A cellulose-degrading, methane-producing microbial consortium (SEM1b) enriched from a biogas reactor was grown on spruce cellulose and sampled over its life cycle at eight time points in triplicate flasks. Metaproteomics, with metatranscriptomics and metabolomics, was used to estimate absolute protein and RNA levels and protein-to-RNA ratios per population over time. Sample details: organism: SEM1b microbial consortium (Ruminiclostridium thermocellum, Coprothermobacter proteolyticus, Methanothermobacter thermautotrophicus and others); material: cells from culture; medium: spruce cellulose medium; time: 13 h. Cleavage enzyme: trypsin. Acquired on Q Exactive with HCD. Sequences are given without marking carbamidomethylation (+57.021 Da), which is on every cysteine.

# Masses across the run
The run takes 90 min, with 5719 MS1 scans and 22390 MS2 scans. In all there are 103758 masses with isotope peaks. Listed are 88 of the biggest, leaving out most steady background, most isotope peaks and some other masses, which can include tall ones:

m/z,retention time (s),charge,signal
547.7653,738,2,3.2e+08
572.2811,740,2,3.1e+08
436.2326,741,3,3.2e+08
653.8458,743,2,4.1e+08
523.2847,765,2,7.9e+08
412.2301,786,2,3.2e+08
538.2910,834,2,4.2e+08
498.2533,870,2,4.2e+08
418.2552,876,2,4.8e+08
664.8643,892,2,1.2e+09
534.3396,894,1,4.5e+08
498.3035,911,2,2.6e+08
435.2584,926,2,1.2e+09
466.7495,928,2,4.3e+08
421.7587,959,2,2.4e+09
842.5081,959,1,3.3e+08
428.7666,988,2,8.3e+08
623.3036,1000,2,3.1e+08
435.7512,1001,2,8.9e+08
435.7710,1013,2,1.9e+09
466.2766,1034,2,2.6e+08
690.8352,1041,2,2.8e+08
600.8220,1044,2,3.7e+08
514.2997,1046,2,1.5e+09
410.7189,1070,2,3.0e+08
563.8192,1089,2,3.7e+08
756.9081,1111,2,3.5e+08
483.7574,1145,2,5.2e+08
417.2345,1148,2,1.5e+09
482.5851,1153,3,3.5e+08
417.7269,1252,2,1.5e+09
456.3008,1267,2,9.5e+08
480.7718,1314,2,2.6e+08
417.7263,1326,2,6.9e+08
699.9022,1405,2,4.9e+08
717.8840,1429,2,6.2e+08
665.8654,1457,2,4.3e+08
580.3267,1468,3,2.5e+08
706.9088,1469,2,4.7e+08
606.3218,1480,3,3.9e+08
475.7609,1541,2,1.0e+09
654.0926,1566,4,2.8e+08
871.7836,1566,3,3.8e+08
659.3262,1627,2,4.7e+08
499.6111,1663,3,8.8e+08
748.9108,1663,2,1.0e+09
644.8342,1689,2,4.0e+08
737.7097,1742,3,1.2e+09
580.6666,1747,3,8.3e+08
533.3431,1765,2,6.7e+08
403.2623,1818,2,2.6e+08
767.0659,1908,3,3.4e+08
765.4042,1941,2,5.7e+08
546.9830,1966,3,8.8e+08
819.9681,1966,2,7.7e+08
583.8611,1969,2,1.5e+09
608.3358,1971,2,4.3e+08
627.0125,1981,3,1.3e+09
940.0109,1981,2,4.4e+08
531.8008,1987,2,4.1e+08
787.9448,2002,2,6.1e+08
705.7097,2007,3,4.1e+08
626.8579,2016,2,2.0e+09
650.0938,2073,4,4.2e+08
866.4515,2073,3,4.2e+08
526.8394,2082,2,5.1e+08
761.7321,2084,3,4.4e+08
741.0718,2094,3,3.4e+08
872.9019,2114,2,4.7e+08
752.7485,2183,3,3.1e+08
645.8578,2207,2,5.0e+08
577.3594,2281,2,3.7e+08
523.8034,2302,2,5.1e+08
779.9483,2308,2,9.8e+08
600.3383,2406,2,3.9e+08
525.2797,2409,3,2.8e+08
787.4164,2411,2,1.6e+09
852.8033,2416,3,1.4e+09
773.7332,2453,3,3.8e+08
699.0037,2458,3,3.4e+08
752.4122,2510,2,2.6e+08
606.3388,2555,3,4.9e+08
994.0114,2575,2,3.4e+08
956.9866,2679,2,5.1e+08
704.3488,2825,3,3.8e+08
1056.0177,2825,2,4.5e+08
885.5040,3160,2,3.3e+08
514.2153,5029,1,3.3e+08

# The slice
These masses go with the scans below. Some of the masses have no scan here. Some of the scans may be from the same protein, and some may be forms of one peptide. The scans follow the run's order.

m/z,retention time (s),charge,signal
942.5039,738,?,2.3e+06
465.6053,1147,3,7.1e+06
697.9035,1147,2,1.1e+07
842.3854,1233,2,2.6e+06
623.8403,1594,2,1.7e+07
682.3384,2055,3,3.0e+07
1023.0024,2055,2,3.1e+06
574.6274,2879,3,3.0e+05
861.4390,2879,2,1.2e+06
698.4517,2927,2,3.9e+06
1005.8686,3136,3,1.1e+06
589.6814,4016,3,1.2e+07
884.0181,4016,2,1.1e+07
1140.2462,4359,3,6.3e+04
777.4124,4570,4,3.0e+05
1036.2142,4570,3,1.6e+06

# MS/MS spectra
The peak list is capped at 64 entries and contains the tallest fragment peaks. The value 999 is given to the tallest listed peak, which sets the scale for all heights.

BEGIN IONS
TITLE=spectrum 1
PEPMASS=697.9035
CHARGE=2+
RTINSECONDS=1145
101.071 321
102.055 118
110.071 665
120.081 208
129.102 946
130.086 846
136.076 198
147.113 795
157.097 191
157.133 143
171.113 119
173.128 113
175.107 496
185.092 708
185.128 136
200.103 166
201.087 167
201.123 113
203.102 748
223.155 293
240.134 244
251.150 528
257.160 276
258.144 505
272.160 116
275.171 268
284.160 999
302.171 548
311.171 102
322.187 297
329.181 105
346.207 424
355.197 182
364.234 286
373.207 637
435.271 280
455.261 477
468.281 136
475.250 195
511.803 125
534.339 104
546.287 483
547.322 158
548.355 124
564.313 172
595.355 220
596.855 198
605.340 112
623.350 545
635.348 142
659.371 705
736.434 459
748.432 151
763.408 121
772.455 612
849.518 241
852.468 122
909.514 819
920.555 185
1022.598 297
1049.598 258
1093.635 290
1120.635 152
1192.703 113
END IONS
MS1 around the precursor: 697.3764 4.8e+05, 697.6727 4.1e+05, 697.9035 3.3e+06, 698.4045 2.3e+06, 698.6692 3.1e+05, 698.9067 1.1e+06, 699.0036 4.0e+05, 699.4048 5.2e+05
Labelled peaks: 147.113 -> y1 | 275.171 -> y2 | 346.207 -> y3 | 475.250 -> y4 | 546.287 -> y5 | 659.371 -> y6 | 772.455 -> y7 | 909.514 -> y8 | 455.261 -> y8^2 | 1022.598 -> y9 | 511.803 -> y9^2 | 1093.635 -> y10 | 547.322 -> y10^2 | 1192.703 -> y11 | 596.855 -> y11^2 | 203.102 -> b2 | 302.171 -> b3 | 373.207 -> b4 | 623.350 -> b6 | 736.434 -> b7 | 849.518 -> b8 | 920.555 -> b9 | 1049.598 -> b10 | 1120.635 -> b11 | 129.102 -> y1-18 | 130.086 -> y1-17 | 257.160 -> y2-18 | 258.144 -> y2-17 | 329.181 -> y3-17 | 185.092 -> b2-18 | 284.160 -> b3-18 | 355.197 -> b4-18 | 468.281 -> b5-18 | 605.340 -> b6-18 | 175.107 -> a2 | 595.355 -> a6 | 157.133 -> int AL-28 | 171.113 -> int VA | 173.128 -> int TV-28 | 185.128 -> int AL | 200.103 -> int AQ | 201.087 -> int AE | 201.123 -> int TV | 223.155 -> int LH-28 | 251.150 -> int LH | 272.160 -> int TVA | 322.187 -> int ALH | 364.234 -> int LHI | 435.271 -> int ALHI | 101.071 -> imm Q | 102.055 -> imm E | 110.071 -> imm H
Best hit: TTVALHIIAEAQK
Confidence in the match: 99%
Source protein: Protein RecA (recA, A3DEA3, Acetivibrio thermocellus)

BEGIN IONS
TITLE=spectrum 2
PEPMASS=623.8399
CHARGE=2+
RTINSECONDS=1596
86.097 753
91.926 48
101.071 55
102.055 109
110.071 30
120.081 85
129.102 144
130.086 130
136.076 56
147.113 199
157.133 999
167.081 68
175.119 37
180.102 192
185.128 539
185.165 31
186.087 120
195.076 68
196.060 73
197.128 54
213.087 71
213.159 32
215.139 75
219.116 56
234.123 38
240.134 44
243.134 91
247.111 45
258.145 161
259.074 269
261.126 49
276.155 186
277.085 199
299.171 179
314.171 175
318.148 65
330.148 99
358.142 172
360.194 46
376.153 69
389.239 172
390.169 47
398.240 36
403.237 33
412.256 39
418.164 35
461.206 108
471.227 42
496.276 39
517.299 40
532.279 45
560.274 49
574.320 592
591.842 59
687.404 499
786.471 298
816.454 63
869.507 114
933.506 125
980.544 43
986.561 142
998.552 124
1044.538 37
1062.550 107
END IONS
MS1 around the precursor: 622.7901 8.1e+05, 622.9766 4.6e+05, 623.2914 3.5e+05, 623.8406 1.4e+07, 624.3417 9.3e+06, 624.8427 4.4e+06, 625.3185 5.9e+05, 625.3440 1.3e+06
Labelled peaks: 147.113 -> y1 | 276.155 -> y2 | 389.239 -> y3 | 517.299 -> y4 | 574.320 -> y5 | 687.404 -> y6 | 786.471 -> y7 | 933.506 -> y8 | 1062.550 -> y9 | 185.128 -> b2 | 314.171 -> b3 | 461.206 -> b4 | 560.274 -> b5 | 129.102 -> y1-18 | 130.086 -> y1-17 | 258.145 -> y2-18 | 869.507 -> y8-64 | 998.552 -> y9-64 | 1044.538 -> y9-18 | 496.276 -> b5-64 | 157.133 -> a2 | 532.279 -> a5 | 591.842 -> precursor-64^2 | 185.165 -> int VL-28 | 186.087 -> int GQ | 213.159 -> int VL | 215.139 -> int LE-28 | 219.116 -> int M[+15.9949]V-28 | 243.134 -> int LE | 247.111 -> int M[+15.9949]V | 259.074 -> int EM[+15.9949]-18 | 277.085 -> int EM[+15.9949] | 299.171 -> int LGQ | 358.142 -> int EM[+15.9949]V-18 | 360.194 -> int M[+15.9949]VL | 376.153 -> int EM[+15.9949]V | 390.169 -> int LEM[+15.9949] | 398.240 -> int VLGQ | 412.256 -> int LGQI | 86.097 -> imm L/I | 101.071 -> imm Q | 102.055 -> imm E
Best hit: ALEM[+15.9949]VLGQIEK
Confidence in the match: 99%
Source protein: Protein RecA (recA, A3DEA3, Acetivibrio thermocellus)

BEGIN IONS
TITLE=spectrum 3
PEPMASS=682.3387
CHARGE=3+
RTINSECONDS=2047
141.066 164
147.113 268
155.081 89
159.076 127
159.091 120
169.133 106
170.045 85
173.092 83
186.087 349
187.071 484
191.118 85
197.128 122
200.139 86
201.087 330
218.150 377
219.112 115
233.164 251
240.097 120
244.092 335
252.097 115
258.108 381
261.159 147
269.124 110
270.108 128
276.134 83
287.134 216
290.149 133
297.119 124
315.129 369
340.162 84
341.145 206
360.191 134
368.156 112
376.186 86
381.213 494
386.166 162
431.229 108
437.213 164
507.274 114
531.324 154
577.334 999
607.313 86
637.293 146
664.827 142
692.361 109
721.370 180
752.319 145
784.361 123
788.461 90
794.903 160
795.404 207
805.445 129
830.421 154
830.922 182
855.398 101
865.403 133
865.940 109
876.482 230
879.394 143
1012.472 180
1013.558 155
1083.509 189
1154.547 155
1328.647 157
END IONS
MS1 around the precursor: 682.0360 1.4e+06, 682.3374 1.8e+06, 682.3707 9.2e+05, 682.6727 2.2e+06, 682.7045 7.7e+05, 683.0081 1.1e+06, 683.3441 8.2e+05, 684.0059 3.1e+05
Labelled peaks: 147.113 -> y1 | 218.150 -> y2 | 381.213 -> y3 | 577.334 -> y5 | 692.361 -> y6 | 805.445 -> y7 | 876.482 -> y8 | 507.274 -> y9^2 | 607.313 -> y11^2 | 1328.647 -> y12 | 664.827 -> y12^2 | 721.370 -> y13^2 | 794.903 -> y14^2 | 830.421 -> y15^2 | 865.940 -> y16^2 | 186.087 -> b3 | 315.129 -> b4 | 386.166 -> b5 | 200.139 -> y2-18 | 297.119 -> b4-18 | 368.156 -> b5-18 | 287.134 -> a4 | 159.076 -> int GE-28 | 169.133 -> int PV-28 | 173.092 -> int EA-28 | 187.071 -> int GE | 191.118 -> int AF-28 | 197.128 -> int PV | 201.087 -> int EA | 219.112 -> int AF | 233.164 -> int FI-28 | 240.097 -> int GEA-18 | 244.092 -> int GGE | 258.108 -> int GEA | 261.159 -> int FI | 290.149 -> int AAF | 360.191 -> int PVY | 376.186 -> int FID | 431.229 -> int PVYA | 437.213 -> int HALD | 795.404 -> y14^2+i | 830.922 -> y15^2+i
Best hit: AGGEAAFIDAEHALDPVYAK
Confidence in the match: 99%
Source protein: Protein RecA (recA, A3DEA3, Acetivibrio thermocellus)

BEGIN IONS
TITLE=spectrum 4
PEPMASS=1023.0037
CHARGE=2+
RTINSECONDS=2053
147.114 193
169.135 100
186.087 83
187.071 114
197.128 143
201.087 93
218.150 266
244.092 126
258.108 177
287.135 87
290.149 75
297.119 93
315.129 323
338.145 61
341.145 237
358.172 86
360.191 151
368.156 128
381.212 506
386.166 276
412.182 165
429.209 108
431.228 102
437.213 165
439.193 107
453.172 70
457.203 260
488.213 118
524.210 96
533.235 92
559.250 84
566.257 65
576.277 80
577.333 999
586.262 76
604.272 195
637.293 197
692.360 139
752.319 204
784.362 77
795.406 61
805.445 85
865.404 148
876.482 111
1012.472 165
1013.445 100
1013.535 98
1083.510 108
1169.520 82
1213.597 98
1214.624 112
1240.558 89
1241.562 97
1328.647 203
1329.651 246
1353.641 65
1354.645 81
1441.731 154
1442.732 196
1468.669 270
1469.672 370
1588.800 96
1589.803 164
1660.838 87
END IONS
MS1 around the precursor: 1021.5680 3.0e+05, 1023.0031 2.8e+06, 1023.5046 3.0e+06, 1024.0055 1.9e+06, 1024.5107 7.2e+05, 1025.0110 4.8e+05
The same neutral mass as scan 3, at another charge and at about the same time. The peaks in common include scan 3's y1, y2, y3, y5, y6, y7, y8 and y12.
Labelled peaks: 147.114 -> y1 | 218.150 -> y2 | 381.212 -> y3 | 577.333 -> y5 | 692.360 -> y6 | 805.445 -> y7 | 876.482 -> y8 | 1013.535 -> y9 | 1328.647 -> y12 | 1441.731 -> y13 | 1588.800 -> y14 | 186.087 -> b3 | 315.129 -> b4 | 386.166 -> b5 | 457.203 -> b6 | 604.272 -> b7 | 1169.520 -> b12 | 1240.558 -> b13 | 1353.641 -> b14 | 1468.669 -> b15 | 297.119 -> b4-18 | 368.156 -> b5-18 | 439.193 -> b6-18 | 586.262 -> b7-18 | 287.135 -> a4 | 358.172 -> a5 | 429.209 -> a6 | 576.277 -> a7 | 169.135 -> int PV-28 | 187.071 -> int GE | 197.128 -> int PV | 201.087 -> int EA | 244.092 -> int GGE | 258.108 -> int GEA | 290.149 -> int AAF | 338.145 -> int AEH | 360.191 -> int PVY | 431.228 -> int PVYA | 437.213 -> int HALD | 453.172 -> int DAEH | 1241.562 -> b13+i | 1329.651 -> y12+i | 1354.645 -> b14+i | 1442.732 -> y13+i | 1469.672 -> b15+i | 1589.803 -> y14+i
Best hit: AGGEAAFIDAEHALDPVYAK
Confidence in the match: 99%
Source protein: Protein RecA (recA, A3DEA3, Acetivibrio thermocellus)

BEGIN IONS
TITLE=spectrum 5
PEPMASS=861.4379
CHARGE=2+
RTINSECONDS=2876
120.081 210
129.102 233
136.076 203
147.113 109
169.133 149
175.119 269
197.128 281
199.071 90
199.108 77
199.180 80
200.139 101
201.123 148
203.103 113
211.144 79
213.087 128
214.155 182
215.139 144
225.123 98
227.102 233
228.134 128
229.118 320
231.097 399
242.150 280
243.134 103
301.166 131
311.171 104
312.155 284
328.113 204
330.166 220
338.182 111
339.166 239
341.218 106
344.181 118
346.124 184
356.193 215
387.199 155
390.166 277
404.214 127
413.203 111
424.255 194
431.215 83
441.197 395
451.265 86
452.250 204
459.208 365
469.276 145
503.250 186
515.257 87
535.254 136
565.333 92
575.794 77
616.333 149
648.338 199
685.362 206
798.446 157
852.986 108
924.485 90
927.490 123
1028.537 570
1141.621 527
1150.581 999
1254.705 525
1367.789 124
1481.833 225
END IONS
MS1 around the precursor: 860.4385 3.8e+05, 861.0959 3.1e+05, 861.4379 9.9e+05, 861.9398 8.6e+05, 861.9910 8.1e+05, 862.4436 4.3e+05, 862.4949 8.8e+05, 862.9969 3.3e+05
Labelled peaks: 147.113 -> y1 | 404.214 -> y4 | 535.254 -> y5 | 648.338 -> y6 | 924.485 -> y8 | 1150.581 -> y10 | 575.794 -> y10^2 | 229.118 -> b2 | 330.166 -> b3 | 459.208 -> b4 | 129.102 -> y1-18 | 200.139 -> y2-18 | 312.155 -> b3-18 | 441.197 -> b4-18 | 201.123 -> a2 | 431.215 -> a4 | 328.113 -> int DTE-18 | 344.181 -> int TEI | 346.124 -> int DTE | 390.166 -> int PEY | 503.250 -> int IPEY | 616.333 -> int PEYIL | 136.076 -> imm Y
Best hit: LDTEIPEYILMDAAK
Confidence in the match: 99%
Source protein: FprA family A-type flavoprotein (HA285_05680, A0A7J4MWI1, Methanothermobacter thermautotrophicus)

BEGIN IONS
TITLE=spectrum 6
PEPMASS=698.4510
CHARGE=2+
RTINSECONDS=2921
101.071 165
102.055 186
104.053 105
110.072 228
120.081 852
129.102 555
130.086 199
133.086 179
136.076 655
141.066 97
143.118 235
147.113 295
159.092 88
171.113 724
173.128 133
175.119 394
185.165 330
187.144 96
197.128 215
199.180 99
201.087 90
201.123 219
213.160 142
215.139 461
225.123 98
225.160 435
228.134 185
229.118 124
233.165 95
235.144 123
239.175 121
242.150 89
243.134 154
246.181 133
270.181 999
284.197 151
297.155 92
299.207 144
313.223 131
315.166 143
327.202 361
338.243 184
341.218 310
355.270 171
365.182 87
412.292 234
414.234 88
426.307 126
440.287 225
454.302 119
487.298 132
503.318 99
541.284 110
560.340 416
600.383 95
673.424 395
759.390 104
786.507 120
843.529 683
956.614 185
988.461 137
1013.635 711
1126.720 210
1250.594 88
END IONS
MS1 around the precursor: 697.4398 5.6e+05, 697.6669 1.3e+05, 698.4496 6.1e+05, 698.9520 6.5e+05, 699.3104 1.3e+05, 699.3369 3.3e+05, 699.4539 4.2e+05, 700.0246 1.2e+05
Labelled peaks: 147.113 -> y1 | 246.181 -> y2 | 503.318 -> y5 | 560.340 -> y6 | 673.424 -> y7 | 786.507 -> y8 | 843.529 -> y9 | 956.614 -> y10 | 1013.635 -> y11 | 1126.720 -> y12 | 171.113 -> b2 | 270.181 -> b3 | 440.287 -> b5 | 129.102 -> y1-18 | 130.086 -> y1-17 | 143.118 -> a2 | 412.292 -> a5 | 228.134 -> int GLG | 284.197 -> int IGL | 315.166 -> int IGGS | 327.202 -> int GVIG | 341.218 -> int IGLG
Best hit: IGVIGLGIIGGSLVK
Confidence in the match: 99%
Source protein: Prephenate dehydrogenase (tyrA, L7VM39, Thermoclostridium stercorarium)

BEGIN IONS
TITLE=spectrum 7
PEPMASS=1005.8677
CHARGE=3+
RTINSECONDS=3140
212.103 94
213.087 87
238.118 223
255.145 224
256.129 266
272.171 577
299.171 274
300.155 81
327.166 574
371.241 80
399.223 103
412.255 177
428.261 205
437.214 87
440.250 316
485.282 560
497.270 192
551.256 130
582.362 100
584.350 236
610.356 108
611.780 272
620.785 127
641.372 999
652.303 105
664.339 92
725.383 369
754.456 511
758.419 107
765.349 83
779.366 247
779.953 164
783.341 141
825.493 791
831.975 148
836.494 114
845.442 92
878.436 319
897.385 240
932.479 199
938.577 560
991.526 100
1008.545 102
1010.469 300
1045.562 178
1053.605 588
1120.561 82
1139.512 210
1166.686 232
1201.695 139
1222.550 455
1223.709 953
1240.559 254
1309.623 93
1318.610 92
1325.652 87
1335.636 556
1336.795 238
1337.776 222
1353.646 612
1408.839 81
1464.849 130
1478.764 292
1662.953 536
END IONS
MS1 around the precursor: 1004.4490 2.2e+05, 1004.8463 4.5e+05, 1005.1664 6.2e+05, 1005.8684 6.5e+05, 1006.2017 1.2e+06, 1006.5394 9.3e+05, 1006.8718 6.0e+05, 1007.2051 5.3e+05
Labelled peaks: 272.171 -> y2 | 371.241 -> y3 | 428.261 -> y4 | 485.282 -> y5 | 584.350 -> y6 | 641.372 -> y7 | 754.456 -> y8 | 825.493 -> y9 | 938.577 -> y10 | 1053.605 -> y11 | 1166.686 -> y12 | 1223.709 -> y13 | 1336.795 -> y14 | 1464.849 -> y16 | 1662.953 -> y18 | 831.975 -> y18^2 | 300.155 -> b3 | 652.303 -> b6 | 783.341 -> b7 | 897.385 -> b8 | 1010.469 -> b9 | 1139.512 -> b10 | 1240.559 -> b11 | 620.785 -> b11^2 | 1353.646 -> b12 | 255.145 -> y2-17 | 1222.550 -> b11-18 | 611.780 -> b11-18^2 | 1335.636 -> b12-18 | 1325.652 -> a12 | 238.118 -> int PTG-18 | 256.129 -> int PTG | 299.171 -> int GALG | 327.166 -> int PTGA | 399.223 -> int LGLD | 440.250 -> int PTGAL | 497.270 -> int PTGALG
Best hit: LGENTHMNIETIPTGALGLDIALGVGGVPR
Confidence in the match: 99%
Source protein: Protein RecA (recA, A3DEA3, Acetivibrio thermocellus)

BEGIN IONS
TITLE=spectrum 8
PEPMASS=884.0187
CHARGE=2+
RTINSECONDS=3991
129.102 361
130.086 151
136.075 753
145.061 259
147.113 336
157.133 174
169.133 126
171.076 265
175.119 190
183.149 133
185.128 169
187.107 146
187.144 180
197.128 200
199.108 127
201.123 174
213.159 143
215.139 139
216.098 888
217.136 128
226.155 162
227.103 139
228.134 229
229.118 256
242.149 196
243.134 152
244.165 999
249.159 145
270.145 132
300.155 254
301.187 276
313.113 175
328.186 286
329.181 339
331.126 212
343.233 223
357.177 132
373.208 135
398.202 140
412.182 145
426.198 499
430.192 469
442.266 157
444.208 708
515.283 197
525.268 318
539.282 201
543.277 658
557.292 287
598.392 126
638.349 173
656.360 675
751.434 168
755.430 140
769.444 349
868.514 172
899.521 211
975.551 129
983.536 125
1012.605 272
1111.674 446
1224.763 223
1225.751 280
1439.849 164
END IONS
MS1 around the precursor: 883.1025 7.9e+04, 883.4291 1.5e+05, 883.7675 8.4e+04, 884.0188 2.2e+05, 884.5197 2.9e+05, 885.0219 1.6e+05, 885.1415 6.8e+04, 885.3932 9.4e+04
Labelled peaks: 147.113 -> y1 | 244.165 -> y2 | 343.233 -> y3 | 598.392 -> y6 | 899.521 -> y9 | 1012.605 -> y10 | 1111.674 -> y11 | 1224.763 -> y12 | 145.061 -> b2 | 216.098 -> b3 | 329.181 -> b4 | 444.208 -> b5 | 543.277 -> b6 | 656.360 -> b7 | 755.430 -> b8 | 868.514 -> b9 | 983.536 -> b10 | 129.102 -> y1-18 | 130.086 -> y1-17 | 226.155 -> y2-18 | 426.198 -> b5-18 | 525.268 -> b6-18 | 638.349 -> b7-18 | 301.187 -> a4 | 515.283 -> a6 | 157.133 -> int AI-28 | 169.133 -> int VP-28 | 185.128 -> int AI | 187.107 -> int SV | 197.128 -> int VP | 201.123 -> int ID-28 | 213.159 -> int VI | 229.118 -> int ID | 242.149 -> int GAI | 300.155 -> int AID | 328.186 -> int IDV | 357.177 -> int GAID
Best hit: SGAIDVIVIDSVAALVPK
Confidence in the match: 99%
Source protein: Protein RecA (recA, A3DEA3, Acetivibrio thermocellus)

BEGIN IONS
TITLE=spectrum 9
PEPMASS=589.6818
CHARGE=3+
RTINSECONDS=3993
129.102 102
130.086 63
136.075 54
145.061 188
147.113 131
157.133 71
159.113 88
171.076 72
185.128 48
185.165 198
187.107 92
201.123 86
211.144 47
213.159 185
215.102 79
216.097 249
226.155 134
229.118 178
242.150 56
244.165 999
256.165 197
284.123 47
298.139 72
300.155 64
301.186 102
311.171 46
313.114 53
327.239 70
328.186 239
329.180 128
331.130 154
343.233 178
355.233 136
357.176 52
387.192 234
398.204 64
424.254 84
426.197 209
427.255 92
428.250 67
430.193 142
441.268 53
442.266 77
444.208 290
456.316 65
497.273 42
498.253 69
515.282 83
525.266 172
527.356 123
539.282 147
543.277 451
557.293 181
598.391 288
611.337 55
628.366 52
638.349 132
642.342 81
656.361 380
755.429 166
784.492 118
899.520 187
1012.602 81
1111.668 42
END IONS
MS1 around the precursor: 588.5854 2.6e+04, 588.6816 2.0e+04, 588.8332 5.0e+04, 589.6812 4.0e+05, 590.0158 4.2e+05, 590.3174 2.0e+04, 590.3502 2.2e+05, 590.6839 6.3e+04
Same neutral mass as scan 8, at another charge and at about the same time. The peaks in common include that scan's b8, y1, y2, y3, y6, y9, y10 and y11.
Labelled peaks: 147.113 -> y1 | 244.165 -> y2 | 343.233 -> y3 | 456.316 -> y4 | 527.356 -> y5 | 598.391 -> y6 | 784.492 -> y8 | 899.520 -> y9 | 1012.602 -> y10 | 1111.668 -> y11 | 145.061 -> b2 | 216.097 -> b3 | 329.180 -> b4 | 444.208 -> b5 | 543.277 -> b6 | 656.361 -> b7 | 755.429 -> b8 | 129.102 -> y1-18 | 130.086 -> y1-17 | 226.155 -> y2-18 | 311.171 -> b4-18 | 426.197 -> b5-18 | 525.266 -> b6-18 | 638.349 -> b7-18 | 301.186 -> a4 | 515.282 -> a6 | 628.366 -> a7 | 157.133 -> int AI-28 | 159.113 -> int SV-28 | 185.128 -> int AI | 185.165 -> int VI-28 | 187.107 -> int SV | 201.123 -> int ID-28 | 213.159 -> int VI | 215.102 -> int DV | 229.118 -> int ID | 242.150 -> int GAI | 256.165 -> int AAL | 300.155 -> int AID | 328.186 -> int IDV | 355.233 -> int VAAL | 357.176 -> int GAID | 427.255 -> int DVIV | 441.268 -> int IDVI
Best hit: SGAIDVIVIDSVAALVPK
Confidence in the match: 99%
Source protein: Protein RecA (recA, A3DEA3, Acetivibrio thermocellus)

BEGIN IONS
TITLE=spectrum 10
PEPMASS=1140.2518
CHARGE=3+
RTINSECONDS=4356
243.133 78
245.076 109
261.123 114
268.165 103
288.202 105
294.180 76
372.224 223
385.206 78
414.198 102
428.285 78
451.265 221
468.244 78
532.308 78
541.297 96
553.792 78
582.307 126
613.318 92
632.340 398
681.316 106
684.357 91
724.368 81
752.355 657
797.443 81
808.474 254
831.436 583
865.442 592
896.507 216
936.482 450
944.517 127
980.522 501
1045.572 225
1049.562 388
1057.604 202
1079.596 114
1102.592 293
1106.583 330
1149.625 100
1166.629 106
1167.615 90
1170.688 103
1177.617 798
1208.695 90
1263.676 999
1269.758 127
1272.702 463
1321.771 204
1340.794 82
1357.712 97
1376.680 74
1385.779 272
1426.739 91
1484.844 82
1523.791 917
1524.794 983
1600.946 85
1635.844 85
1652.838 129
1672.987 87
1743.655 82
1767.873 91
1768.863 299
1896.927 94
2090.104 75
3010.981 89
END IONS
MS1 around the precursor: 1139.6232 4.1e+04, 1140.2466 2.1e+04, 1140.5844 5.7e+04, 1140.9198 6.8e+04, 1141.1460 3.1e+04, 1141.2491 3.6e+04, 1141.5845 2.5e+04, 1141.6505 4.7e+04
Labelled peaks: 288.202 -> y2 | 451.265 -> y3 | 582.307 -> y4 | 808.474 -> y6 | 980.522 -> y8 | 1079.596 -> y9 | 1166.629 -> y10 | 1263.676 -> y11 | 632.340 -> y11^2 | 1426.739 -> y12 | 1523.791 -> y13 | 1652.838 -> y14 | 1767.873 -> y15 | 681.316 -> b6 | 752.355 -> b7 | 865.442 -> b8 | 936.482 -> b9 | 1049.562 -> b10 | 1106.583 -> b11 | 553.792 -> b11^2 | 1177.617 -> b12 | 1357.712 -> b14-18 | 1149.625 -> a12 | 245.076 -> int DE | 261.123 -> int PY | 385.206 -> int VGDL | 1524.794 -> y13+i
Best hit: DILDSHAIALGAPTIYDEPYPSVGDLLMYLR
Confidence in the match: 99%
Source protein: a variant or close relative of FprA family A-type flavoprotein (HA285_05680, A0A7J4MWI1, Methanothermobacter thermautotrophicus)

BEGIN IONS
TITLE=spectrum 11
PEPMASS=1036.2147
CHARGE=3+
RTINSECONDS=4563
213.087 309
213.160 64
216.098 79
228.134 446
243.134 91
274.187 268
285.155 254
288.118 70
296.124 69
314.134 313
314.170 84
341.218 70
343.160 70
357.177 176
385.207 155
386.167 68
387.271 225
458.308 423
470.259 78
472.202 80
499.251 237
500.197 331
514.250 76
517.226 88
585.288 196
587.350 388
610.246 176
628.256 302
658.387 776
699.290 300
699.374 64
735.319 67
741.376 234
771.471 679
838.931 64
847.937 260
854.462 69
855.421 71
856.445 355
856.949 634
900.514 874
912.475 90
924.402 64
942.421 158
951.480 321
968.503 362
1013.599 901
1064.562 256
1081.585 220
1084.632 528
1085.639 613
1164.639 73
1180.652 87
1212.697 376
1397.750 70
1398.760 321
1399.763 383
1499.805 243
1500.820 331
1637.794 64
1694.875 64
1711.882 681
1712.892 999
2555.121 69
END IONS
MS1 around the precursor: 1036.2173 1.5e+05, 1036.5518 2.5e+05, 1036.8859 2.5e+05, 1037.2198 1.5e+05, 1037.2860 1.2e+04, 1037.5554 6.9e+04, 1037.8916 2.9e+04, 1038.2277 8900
Labelled peaks: 274.187 -> y2 | 387.271 -> y3 | 458.308 -> y4 | 587.350 -> y5 | 658.387 -> y6 | 771.471 -> y7 | 900.514 -> y8 | 1013.599 -> y9 | 1084.632 -> y10 | 1212.697 -> y11 | 1398.760 -> y13 | 1499.805 -> y14 | 1711.882 -> y16 | 856.445 -> y16^2 | 228.134 -> b2 | 285.155 -> b3 | 499.251 -> b5 | 741.376 -> b7 | 855.421 -> b8 | 968.503 -> b9 | 1081.585 -> b10 | 1180.652 -> b11 | 847.937 -> y16-17^2 | 951.480 -> b9-17 | 1064.562 -> b10-17 | 213.087 -> int PD | 213.160 -> int IV | 216.098 -> int SQ | 243.134 -> int IE | 288.118 -> int TGE | 296.124 -> int PDT-18 | 314.134 -> int PDT | 314.170 -> int ALE | 341.218 -> int NLI | 357.177 -> int IEN | 385.207 -> int LGVD | 386.167 -> int GEQA | 470.259 -> int IENL | 472.202 -> int DIEN | 500.197 -> int PDTGE | 628.256 -> int PDTGEQ | 856.949 -> y16^2+i | 1085.639 -> y10+i | 1399.763 -> y13+i | 1500.820 -> y14+i | 1712.892 -> y16+i
Best hit: NLGVDIENLIVSQPDTGEQALEIAEALVR
Confidence in the match: 99%
Source protein: Protein RecA (recA, A3DEA3, Acetivibrio thermocellus)

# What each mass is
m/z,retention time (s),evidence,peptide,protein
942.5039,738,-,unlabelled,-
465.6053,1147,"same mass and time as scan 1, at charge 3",TTVALHIIAEAQK,recA
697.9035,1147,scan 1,TTVALHIIAEAQK,recA
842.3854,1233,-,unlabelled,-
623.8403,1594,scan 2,ALEM[+15.9949]VLGQIEK,recA
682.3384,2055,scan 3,AGGEAAFIDAEHALDPVYAK,recA
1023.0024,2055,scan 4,AGGEAAFIDAEHALDPVYAK,recA
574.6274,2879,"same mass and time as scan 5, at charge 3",LDTEIPEYILMDAAK,FprA family A-type flavoprotein (A0A7J4MWI1)
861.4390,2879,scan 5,LDTEIPEYILMDAAK,FprA family A-type flavoprotein (A0A7J4MWI1)
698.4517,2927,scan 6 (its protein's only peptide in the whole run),IGVIGLGIIGGSLVK,tyrA (rests on one peptide)
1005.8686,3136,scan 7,LGENTHMNIETIPTGALGLDIALGVGGVPR,recA
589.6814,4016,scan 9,SGAIDVIVIDSVAALVPK,recA
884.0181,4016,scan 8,SGAIDVIVIDSVAALVPK,recA
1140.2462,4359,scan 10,DILDSHAIALGAPTIYDEPYPSVGDLLMYLR,a variant or close relative of FprA family A-type flavoprotein (A0A7J4MWI1)
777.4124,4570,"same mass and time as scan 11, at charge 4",NLGVDIENLIVSQPDTGEQALEIAEALVR,recA
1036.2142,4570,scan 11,NLGVDIENLIVSQPDTGEQALEIAEALVR,recA

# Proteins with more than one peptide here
- Scans 1, 2, 3, 4, 7, 8, 9 and 11: 6 peptides of Protein RecA (recA, A3DEA3, Acetivibrio thermocellus). These scans cover residues 7-17, 27-56 and 71-150 of its 349 residues.
- Scans 5 and 10: 2 peptides of FprA family A-type flavoprotein (HA285_05680, A0A7J4MWI1, Methanothermobacter thermautotrophicus) or of its close relatives.